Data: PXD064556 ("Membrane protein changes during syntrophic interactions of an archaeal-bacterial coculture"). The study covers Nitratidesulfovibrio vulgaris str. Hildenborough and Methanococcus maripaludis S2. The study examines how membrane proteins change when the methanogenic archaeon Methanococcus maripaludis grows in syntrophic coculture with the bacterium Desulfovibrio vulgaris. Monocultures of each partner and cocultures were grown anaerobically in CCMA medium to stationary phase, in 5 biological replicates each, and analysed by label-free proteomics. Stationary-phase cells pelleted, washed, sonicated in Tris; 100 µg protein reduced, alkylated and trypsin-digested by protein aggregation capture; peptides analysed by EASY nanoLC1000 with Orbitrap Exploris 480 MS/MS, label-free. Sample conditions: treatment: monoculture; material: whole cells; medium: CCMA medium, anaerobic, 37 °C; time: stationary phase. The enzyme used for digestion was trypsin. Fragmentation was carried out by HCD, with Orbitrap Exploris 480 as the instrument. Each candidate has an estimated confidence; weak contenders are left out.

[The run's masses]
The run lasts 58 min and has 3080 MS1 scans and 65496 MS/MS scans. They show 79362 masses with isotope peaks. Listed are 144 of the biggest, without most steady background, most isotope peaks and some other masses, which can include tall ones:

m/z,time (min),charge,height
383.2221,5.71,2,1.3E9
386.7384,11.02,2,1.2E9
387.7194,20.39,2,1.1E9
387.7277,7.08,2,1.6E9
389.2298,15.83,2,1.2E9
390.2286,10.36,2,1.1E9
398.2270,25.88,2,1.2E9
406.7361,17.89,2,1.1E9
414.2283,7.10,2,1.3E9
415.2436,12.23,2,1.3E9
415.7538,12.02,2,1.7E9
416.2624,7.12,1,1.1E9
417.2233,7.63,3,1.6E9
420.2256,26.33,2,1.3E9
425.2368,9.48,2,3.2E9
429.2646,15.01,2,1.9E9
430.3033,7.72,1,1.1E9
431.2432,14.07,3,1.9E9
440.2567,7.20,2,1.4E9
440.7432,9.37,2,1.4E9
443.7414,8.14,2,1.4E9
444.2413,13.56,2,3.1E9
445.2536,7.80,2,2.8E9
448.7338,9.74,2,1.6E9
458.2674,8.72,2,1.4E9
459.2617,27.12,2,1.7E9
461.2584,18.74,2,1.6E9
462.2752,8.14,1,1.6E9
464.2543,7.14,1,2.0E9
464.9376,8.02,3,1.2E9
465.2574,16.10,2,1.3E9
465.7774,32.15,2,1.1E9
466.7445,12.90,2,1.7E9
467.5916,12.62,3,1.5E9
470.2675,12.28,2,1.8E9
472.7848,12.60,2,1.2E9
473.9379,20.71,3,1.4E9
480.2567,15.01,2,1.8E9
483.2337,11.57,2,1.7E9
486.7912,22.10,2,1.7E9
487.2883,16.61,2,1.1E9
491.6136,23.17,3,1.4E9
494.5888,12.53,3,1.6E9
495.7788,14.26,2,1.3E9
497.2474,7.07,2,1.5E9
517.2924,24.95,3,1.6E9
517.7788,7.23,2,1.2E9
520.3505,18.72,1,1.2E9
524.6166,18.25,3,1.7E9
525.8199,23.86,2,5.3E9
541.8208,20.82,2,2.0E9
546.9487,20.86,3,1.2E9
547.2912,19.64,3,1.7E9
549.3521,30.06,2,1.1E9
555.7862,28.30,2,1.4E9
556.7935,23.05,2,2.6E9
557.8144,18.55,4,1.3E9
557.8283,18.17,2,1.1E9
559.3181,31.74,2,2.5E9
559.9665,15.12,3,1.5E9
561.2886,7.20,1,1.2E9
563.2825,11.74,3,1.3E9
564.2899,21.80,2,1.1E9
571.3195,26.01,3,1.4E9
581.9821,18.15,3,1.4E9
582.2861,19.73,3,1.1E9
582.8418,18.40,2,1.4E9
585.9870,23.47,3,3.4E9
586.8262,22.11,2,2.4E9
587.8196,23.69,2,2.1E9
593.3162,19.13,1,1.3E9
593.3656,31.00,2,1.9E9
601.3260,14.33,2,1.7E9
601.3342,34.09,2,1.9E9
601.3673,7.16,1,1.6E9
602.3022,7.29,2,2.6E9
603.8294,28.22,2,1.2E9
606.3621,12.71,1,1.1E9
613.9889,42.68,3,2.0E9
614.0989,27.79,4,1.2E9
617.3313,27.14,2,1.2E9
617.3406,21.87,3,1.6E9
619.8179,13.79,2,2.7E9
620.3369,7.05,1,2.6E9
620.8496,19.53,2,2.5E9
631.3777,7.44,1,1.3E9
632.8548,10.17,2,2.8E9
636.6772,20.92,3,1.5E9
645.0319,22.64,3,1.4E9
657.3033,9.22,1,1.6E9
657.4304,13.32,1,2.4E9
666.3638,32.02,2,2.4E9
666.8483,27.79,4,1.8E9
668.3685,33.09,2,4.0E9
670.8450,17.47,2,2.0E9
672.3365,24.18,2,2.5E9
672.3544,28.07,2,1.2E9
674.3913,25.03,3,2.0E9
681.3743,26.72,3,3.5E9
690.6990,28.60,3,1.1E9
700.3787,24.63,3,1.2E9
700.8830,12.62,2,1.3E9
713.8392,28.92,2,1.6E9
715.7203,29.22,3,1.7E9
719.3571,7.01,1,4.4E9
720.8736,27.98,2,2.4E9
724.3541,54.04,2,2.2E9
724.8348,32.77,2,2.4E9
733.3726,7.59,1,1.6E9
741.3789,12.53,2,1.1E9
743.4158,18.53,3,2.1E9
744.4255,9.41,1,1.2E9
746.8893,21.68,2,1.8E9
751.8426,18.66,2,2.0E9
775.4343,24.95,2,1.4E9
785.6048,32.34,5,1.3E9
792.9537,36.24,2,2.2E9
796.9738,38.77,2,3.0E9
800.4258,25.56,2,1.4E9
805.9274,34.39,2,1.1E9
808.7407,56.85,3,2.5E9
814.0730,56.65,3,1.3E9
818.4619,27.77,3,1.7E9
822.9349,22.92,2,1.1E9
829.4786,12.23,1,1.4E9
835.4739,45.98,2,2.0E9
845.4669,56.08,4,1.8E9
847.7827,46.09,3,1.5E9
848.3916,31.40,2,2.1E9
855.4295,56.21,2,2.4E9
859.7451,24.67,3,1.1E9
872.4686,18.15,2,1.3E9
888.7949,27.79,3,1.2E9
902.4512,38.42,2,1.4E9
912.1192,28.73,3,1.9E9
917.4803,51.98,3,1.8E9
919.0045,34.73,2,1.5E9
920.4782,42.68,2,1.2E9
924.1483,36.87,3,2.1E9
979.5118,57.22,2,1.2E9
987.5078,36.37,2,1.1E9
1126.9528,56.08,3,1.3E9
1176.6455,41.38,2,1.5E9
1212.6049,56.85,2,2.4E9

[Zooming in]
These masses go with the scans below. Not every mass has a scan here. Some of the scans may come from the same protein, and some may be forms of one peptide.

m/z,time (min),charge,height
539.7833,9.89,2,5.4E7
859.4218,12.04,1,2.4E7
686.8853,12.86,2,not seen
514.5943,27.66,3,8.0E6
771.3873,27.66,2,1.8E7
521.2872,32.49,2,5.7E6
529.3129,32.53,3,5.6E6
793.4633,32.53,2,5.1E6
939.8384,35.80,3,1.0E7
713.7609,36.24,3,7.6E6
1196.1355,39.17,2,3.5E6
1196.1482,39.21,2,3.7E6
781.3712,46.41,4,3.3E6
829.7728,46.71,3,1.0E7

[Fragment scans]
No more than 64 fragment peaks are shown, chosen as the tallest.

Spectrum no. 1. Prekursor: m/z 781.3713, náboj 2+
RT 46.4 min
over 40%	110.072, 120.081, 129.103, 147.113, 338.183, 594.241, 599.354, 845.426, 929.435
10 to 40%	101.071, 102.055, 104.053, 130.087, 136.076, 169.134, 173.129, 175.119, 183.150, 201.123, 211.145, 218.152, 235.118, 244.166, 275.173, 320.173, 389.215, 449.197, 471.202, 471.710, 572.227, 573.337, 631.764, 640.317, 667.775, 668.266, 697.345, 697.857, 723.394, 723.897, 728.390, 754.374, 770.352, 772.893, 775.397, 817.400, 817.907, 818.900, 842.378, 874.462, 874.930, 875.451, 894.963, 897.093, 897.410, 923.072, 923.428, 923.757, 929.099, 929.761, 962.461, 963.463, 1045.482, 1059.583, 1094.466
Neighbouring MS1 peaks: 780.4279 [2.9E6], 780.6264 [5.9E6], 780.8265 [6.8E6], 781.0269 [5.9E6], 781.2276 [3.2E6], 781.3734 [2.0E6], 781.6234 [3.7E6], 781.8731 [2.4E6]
Likeliest peptide: not identified

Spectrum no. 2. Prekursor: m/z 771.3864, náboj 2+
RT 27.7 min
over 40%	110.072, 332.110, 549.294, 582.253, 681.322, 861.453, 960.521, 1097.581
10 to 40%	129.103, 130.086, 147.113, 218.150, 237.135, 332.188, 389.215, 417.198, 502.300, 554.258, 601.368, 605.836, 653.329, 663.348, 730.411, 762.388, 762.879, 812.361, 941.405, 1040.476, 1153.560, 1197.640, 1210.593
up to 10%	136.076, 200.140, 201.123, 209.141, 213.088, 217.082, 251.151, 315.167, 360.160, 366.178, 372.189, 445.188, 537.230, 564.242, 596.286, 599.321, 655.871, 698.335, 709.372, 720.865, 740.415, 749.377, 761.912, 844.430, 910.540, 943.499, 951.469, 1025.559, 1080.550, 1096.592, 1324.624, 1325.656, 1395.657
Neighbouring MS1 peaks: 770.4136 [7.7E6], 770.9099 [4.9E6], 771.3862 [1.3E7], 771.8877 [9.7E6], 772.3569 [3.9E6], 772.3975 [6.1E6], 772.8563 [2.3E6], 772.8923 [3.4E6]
Likeliest peptide: TDDIHVMEVLGNAK [99%]
Fragment annotation:
y1: 147.113
y2: 218.150
y4: 389.215
y5: 502.300
y6: 601.368
y7: 730.411
y8: 861.453
y9: 960.521
y10: 1097.581
y10++: 549.294
y11++: 605.836
y12++: 663.348
y13++: 720.865
b2: 217.082
b3: 332.110
b5: 582.253
b6: 681.322
b7: 812.361
b8: 941.405
b9: 1040.476
b10: 1153.560
b12: 1324.624
b13: 1395.657
b13++: 698.335
y1-H2O: 129.103
y1-NH3: 130.086
y2-H2O: 200.140
y2-NH3: 201.123
y3-NH3: 315.167
y4-NH3: 372.189
y8-NH3: 844.430
y9-NH3: 943.499
y10-NH3: 1080.550
b5-H2O: 564.242
a5: 554.258
a6: 653.329
precursor-H2O++: 762.388
precursor-NH3++: 762.879
int(HV-CO): 209.141
int(HV): 237.135
int(IH): 251.151
int(VME): 360.160
int(DIH): 366.178
imm H: 110.072

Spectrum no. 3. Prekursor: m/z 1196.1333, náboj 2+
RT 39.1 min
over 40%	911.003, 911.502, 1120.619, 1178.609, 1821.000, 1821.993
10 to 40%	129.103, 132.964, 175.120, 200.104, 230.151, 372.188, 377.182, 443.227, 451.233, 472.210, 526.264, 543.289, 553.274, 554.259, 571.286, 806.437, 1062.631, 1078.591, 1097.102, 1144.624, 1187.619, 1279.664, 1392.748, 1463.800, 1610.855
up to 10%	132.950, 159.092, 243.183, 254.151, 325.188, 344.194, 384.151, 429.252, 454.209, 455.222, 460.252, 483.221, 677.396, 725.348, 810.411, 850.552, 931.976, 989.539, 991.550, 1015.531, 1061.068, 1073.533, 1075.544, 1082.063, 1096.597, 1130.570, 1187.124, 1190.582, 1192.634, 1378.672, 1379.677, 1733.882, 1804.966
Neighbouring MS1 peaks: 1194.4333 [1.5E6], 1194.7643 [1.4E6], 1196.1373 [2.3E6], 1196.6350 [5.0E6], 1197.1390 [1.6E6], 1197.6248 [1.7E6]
Likeliest peptide: AQAGSGVPIFALSNSGKELLFER [90%]
Fragment annotation:
y1: 175.120
y3: 451.233
y5: 677.396
y6: 806.437
y8: 991.550
y9: 1078.591
y10: 1192.634
y11: 1279.664
y12: 1392.748
y13: 1463.800
y14: 1610.855
y16: 1821.000
y16++: 911.003
y20++: 1061.068
y21++: 1096.597
b2: 200.104
b6: 472.210
b7: 571.286
b6-H2O: 454.209
b7-H2O: 553.274
b7-NH3: 554.259
a7: 543.289
precursor-H2O++: 1187.124
precursor-NH3++: 1187.619
int(GVP): 254.151
int(PIFA): 429.252
y16++ 13C: 911.502
y21++ 13C: 1097.102
y16 13C: 1821.993

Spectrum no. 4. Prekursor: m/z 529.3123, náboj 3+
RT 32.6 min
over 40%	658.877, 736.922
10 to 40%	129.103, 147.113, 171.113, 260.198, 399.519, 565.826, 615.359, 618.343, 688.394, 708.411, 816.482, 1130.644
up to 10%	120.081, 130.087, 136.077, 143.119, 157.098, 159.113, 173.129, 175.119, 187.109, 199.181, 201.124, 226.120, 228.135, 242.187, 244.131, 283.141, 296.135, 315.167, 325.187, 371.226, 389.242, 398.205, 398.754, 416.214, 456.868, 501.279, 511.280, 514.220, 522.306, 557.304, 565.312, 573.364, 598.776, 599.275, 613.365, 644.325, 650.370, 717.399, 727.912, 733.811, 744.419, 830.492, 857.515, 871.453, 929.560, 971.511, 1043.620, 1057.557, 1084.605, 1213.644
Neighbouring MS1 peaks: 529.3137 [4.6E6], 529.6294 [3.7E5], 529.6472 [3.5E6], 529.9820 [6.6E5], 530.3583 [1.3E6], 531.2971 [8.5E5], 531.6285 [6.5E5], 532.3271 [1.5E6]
Likeliest peptide: IGVSVSNLKDALEIK [99%]
Fragment annotation:
y1: 147.113
y2: 260.198
y3: 389.242
y5: 573.364
y6: 688.394
y7: 816.482
y8: 929.560
y9: 1043.620
y9++: 522.306
y10: 1130.644
y10++: 565.826
y11++: 615.359
y12++: 658.877
y13++: 708.411
y14++: 736.922
b2: 171.113
b11: 1084.605
y1-H2O: 129.103
y1-NH3: 130.087
y3-H2O: 371.226
y10-NH3++: 557.304
y12-NH3++: 650.370
y14-H2O++: 727.912
a2: 143.119
a3: 242.187
int(GV): 157.098
int(VS-CO): 159.113
int(VS): 187.109
int(NL): 228.135
int(KD): 244.131
int(SNL): 315.167

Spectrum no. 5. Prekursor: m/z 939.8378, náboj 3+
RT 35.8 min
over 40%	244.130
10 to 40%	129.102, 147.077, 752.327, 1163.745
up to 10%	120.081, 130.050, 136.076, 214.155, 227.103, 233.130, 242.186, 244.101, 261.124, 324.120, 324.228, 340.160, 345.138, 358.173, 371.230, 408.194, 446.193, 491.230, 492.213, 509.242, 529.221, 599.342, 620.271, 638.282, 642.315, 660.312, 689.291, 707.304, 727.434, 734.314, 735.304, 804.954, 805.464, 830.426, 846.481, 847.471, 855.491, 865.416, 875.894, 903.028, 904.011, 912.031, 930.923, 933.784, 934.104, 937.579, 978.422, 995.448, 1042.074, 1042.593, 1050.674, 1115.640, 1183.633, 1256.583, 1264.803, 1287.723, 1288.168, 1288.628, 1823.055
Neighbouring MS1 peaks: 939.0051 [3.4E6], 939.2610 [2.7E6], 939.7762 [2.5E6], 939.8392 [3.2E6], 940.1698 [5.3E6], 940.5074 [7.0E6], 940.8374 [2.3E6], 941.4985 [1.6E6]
Likeliest peptide: LKEIDKPILITTNETLPYFTENPQ [99%]
Fragment annotation:
y1: 147.077
y2: 244.130
y3: 358.173
y8: 995.448
b2: 242.186
b3: 371.230
b5: 599.342
b6: 727.434
b8: 937.579
b9: 1050.674
b10: 1163.745
b11: 1264.803
b14++: 804.954
b15++: 855.491
b16: 1823.055
b16++: 912.031
b18++: 1042.074
b19++: 1115.640
y1-NH3: 130.050
y2-NH3: 227.103
y3-H2O: 340.160
y8-NH3: 978.422
b15-H2O++: 846.481
b16-H2O++: 903.028
int(PY-CO): 233.130
int(PY): 261.124
int(PIL): 324.228
int(TNE): 345.138
int(PYF): 408.194
int(FTEN): 492.213
int(PYFT): 509.242
int(PYFTE): 638.282
int(PYFTEN): 752.327
imm F: 120.081
imm Y: 136.076

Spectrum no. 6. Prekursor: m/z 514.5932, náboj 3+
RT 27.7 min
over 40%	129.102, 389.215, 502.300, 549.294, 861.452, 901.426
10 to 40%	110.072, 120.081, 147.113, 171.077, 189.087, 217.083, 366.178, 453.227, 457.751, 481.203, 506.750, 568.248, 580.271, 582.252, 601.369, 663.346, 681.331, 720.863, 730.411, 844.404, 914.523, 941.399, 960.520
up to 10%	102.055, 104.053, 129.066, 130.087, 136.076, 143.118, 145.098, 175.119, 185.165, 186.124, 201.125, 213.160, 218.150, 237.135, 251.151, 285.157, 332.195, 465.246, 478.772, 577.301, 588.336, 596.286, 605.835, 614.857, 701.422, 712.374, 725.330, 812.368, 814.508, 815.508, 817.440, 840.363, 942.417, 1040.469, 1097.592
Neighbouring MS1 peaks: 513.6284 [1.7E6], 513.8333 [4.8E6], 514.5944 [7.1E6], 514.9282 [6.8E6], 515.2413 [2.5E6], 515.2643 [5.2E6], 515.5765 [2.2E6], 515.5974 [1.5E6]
The same neutral mass as scan 2, in a different charge state and at about the same time. The peaks in common include that scan's y6, y7, y8, y9, y10++, y11++, y12++ and y13++.
Likeliest peptide: TDDIHVMEVLGNAK [99%]
Fragment annotation:
y1: 147.113
y2: 218.150
y3: 332.195
y4: 389.215
y5: 502.300
y6: 601.369
y7: 730.411
y8: 861.452
y9: 960.520
y10++: 549.294
y11++: 605.835
y12++: 663.346
y13++: 720.863
b2: 217.083
b5: 582.252
b7: 812.368
b8: 941.399
b9: 1040.469
y1-H2O: 129.102
y1-NH3: 130.087
y2-NH3: 201.125
a2: 189.087
int(VL-CO): 185.165
int(VL): 213.160
int(HV): 237.135
int(IH): 251.151
int(LGN): 285.157
int(DIH): 366.178
int(DIHV): 465.246
int(DDIH): 481.203
imm E: 102.055
imm M: 104.053
imm H: 110.072

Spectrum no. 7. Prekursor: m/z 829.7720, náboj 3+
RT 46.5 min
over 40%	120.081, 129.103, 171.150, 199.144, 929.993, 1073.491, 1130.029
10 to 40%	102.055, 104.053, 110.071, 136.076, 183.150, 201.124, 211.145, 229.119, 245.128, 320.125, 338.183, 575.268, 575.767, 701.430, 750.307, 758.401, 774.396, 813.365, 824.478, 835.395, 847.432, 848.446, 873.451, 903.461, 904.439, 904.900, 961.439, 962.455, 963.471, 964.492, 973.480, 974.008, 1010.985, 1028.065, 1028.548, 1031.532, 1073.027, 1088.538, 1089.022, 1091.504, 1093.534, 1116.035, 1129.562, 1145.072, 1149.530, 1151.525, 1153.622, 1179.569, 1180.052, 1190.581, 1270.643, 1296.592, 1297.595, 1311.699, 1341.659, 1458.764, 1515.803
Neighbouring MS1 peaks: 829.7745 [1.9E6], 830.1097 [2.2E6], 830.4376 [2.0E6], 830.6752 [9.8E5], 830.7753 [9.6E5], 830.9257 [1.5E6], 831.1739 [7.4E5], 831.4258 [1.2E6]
Likeliest peptide: VVLDDSPFVGFGTSEIFMSALKK [90%]
Fragment annotation:
y7: 824.478
y10: 1153.622
y12: 1311.699
y13: 1458.764
y14: 1515.803
y14++: 758.401
y17++: 929.993
y20++: 1088.538
y21++: 1145.072
b2: 199.144
b8: 873.451
y1-H2O: 129.103
y18-H2O++: 964.492
a2: 171.150
imm E: 102.055
imm M: 104.053
imm F: 120.081

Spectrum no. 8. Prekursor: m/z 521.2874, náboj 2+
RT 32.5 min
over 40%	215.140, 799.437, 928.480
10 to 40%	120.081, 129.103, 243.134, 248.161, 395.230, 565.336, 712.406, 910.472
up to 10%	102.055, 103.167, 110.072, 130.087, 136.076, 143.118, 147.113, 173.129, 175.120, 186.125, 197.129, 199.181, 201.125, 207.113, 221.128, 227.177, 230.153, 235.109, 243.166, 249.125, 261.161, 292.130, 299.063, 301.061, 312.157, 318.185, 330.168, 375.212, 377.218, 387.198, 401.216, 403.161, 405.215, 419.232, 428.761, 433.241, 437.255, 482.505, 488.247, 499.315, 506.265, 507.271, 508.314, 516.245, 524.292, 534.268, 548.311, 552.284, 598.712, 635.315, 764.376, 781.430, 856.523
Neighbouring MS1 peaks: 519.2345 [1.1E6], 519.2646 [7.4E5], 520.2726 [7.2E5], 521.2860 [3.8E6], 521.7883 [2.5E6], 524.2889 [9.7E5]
Likeliest peptide: IESFGLFTK [99%]
Fragment annotation:
y1: 147.113
y2: 248.161
y3: 395.230
y4: 508.314
y5: 565.336
y6: 712.406
y7: 799.437
y8: 928.480
b2: 243.134
b3: 330.168
y1-H2O: 129.103
y1-NH3: 130.087
y2-H2O: 230.153
y3-H2O: 377.218
y5-NH3: 548.311
y7-H2O: 781.430
y8-H2O: 910.472
b3-H2O: 312.157
b5-H2O: 516.245
a2: 215.140
int(SF-CO): 207.113
int(FT-CO): 221.128
int(SF): 235.109
int(FT): 249.125
int(LF): 261.161
int(SFG): 292.130
int(FGL): 318.185
int(SFGL): 405.215
int(GLFT): 419.232
imm E: 102.055
imm F: 120.081

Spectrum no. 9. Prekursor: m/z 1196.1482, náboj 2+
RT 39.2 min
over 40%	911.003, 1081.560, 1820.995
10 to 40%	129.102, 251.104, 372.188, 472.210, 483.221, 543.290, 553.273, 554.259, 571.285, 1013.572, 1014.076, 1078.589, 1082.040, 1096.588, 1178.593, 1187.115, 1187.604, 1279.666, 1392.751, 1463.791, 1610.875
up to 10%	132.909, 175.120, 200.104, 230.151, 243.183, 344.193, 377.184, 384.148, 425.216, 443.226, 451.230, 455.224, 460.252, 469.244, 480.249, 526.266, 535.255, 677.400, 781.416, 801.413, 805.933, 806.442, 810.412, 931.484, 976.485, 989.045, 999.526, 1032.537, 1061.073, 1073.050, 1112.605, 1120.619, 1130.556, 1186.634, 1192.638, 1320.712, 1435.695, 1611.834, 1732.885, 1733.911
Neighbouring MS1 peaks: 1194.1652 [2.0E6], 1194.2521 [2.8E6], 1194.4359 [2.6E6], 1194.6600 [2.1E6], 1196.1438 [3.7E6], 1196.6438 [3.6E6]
Same precursor as scan 3 and at about the same time. The peaks in common include scan 3's y10, y11, y12, y13, y16, y16++, y20++ and y21++.
Likeliest peptide: AQAGSGVPIFALSNSGKELLFER [99%]
Fragment annotation:
y1: 175.120
y3: 451.230
y5: 677.400
y6: 806.442
y9: 1078.589
y10: 1192.638
y11: 1279.666
y12: 1392.751
y13: 1463.791
y14++: 805.933
y16: 1820.995
y16++: 911.003
y18++: 989.045
y20++: 1061.073
y21++: 1096.588
b2: 200.104
b6: 472.210
b7: 571.285
b9: 781.416
b11: 999.526
b12: 1112.605
b7-H2O: 553.273
b7-NH3: 554.259
a7: 543.290

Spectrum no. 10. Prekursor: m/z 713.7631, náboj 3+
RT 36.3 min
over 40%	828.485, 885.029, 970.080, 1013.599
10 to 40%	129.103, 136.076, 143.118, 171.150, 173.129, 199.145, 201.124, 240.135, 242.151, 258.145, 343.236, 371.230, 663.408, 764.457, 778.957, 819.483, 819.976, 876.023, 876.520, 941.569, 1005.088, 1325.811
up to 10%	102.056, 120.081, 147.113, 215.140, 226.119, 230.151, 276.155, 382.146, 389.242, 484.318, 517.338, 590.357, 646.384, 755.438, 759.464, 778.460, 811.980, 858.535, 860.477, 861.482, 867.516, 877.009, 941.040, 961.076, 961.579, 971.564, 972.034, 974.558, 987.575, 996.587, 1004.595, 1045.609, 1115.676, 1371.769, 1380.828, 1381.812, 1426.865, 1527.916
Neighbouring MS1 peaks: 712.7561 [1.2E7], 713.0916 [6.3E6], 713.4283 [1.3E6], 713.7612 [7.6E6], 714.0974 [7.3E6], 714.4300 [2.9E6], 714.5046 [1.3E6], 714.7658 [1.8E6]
Likeliest peptide: ISGIIQTTPIKEVIEKIEK [99%]
Fragment annotation:
y1: 147.113
y2: 276.155
y3: 389.242
y4: 517.338
y5: 646.384
y6: 759.464
y7: 858.535
y8: 987.575
y9: 1115.676
y11: 1325.811
y11++: 663.408
y12: 1426.865
y13: 1527.916
y13++: 764.457
y14++: 828.485
y15++: 885.029
y16++: 941.569
y17++: 970.080
y18++: 1013.599
b2: 201.124
b3: 258.145
b4: 371.230
b5: 484.318
b13: 1380.828
b15++: 811.980
b16++: 876.023
y1-H2O: 129.103
y14-H2O++: 819.483
y14-NH3++: 819.976
y15-NH3++: 876.520
y17-H2O++: 961.076
y17-NH3++: 961.579
y18-H2O++: 1004.595
y18-NH3++: 1005.088
b3-H2O: 240.135
b16-NH3++: 867.516
a2: 173.129
a3: 230.151
a4: 343.236
int(IQ): 242.151
imm E: 102.056

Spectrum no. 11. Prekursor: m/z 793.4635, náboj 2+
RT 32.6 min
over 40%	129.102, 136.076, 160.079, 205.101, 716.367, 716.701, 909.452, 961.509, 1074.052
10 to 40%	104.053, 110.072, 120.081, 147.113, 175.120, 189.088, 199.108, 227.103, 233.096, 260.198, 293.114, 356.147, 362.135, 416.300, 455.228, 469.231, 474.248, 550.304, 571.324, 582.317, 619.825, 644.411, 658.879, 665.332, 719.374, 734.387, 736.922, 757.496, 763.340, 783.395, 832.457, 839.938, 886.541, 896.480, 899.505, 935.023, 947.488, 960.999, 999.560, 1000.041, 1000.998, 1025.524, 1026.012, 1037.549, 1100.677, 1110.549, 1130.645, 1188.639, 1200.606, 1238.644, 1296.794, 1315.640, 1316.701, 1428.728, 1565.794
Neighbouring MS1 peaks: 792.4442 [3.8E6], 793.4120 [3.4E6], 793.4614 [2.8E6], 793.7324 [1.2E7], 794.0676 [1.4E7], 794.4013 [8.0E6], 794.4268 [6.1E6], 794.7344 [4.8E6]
The same neutral mass as scan 4, in a different charge state and at about the same time. Recurring here: scan 4's y1, y2, y10, y12++ and y14++.
Likeliest peptide: IGVSVSNLKDALEIK [90%]
Fragment annotation:
y1: 147.113
y2: 260.198
y10: 1130.645
y12++: 658.879
y14++: 736.922
y1-H2O: 129.102

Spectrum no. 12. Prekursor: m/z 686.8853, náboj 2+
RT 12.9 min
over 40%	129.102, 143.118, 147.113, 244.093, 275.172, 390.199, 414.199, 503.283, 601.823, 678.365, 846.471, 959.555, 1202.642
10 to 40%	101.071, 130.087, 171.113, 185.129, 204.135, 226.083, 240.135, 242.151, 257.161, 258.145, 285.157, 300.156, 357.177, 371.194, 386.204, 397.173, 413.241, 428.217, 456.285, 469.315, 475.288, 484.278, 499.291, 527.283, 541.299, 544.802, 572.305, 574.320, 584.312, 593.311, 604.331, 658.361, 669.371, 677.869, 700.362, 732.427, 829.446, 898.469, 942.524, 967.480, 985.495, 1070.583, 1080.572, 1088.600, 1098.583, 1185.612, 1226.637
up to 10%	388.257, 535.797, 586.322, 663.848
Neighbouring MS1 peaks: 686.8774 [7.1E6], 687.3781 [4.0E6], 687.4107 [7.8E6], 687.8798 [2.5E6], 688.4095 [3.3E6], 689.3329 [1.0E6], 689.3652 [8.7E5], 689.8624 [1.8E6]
Likeliest peptide: GINEINKESIQK [90%]
Fragment annotation:
y1: 147.113
y2: 275.172
y3: 388.257
y4: 475.288
y5: 604.331
y6: 732.427
y7: 846.471
y8: 959.555
y9: 1088.600
y9++: 544.802
y10: 1202.642
y10++: 601.823
y11++: 658.361
b2: 171.113
b3: 285.157
b4: 414.199
b5: 527.283
b8: 898.469
b9: 985.495
b10: 1098.583
b11: 1226.637
y1-H2O: 129.102
y1-NH3: 130.087
y2-NH3: 258.145
y5-H2O: 586.322
y7-NH3: 829.446
y8-NH3: 942.524
y9-H2O: 1070.583
y9-H2O++: 535.797
y10-NH3: 1185.612
y10-NH3++: 593.311
b4-NH3: 397.173
b9-H2O: 967.480
b10-H2O: 1080.572
a2: 143.118
a3: 257.161
a4: 386.204
a5: 499.291
precursor-H2O++: 677.869
precursor-NH3++: 678.365
int(NE-H2O): 226.083
int(IQ): 242.151
int(NE): 244.093
int(INE): 357.177
imm Q: 101.071

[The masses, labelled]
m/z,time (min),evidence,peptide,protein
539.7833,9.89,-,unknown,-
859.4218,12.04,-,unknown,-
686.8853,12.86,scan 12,GINEINKESIQK,Conserved hypothetical archaeal protein (Q6LWR3)
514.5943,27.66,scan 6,TDDIHVMEVLGNAK,Conserved hypothetical archaeal protein (Q6LWR3)
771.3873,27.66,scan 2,TDDIHVMEVLGNAK,Conserved hypothetical archaeal protein (Q6LWR3)
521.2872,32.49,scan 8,IESFGLFTK,Conserved hypothetical archaeal protein (Q6LWR3)
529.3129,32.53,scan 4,IGVSVSNLKDALEIK,Conserved hypothetical archaeal protein (Q6LWR3)
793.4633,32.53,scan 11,IGVSVSNLKDALEIK,Conserved hypothetical archaeal protein (Q6LWR3)
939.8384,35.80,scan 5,LKEIDKPILITTNETLPYFTENPQ,Conserved hypothetical archaeal protein (Q6LWR3)
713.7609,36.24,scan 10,ISGIIQTTPIKEVIEKIEK,Conserved hypothetical archaeal protein (Q6LWR3)
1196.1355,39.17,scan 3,AQAGSGVPIFALSNSGKELLFER,Conserved hypothetical archaeal protein (Q6LWR3)
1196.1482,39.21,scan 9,AQAGSGVPIFALSNSGKELLFER,Conserved hypothetical archaeal protein (Q6LWR3)
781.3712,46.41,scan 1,unknown,-
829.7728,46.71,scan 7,VVLDDSPFVGFGTSEIFMSALKK,Conserved hypothetical archaeal protein (Q6LWR3)

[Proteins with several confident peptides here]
- Scans 2, 3, 4, 5, 6, 7, 8, 9, 10, 11 and 12: 8 peptides of Conserved hypothetical archaeal protein (MMP1644, Q6LWR3). These scans cover residues 2-15, 42-53, 59-67, 70-92, 123-141, 171-185 and 237-283 of its 283 residues.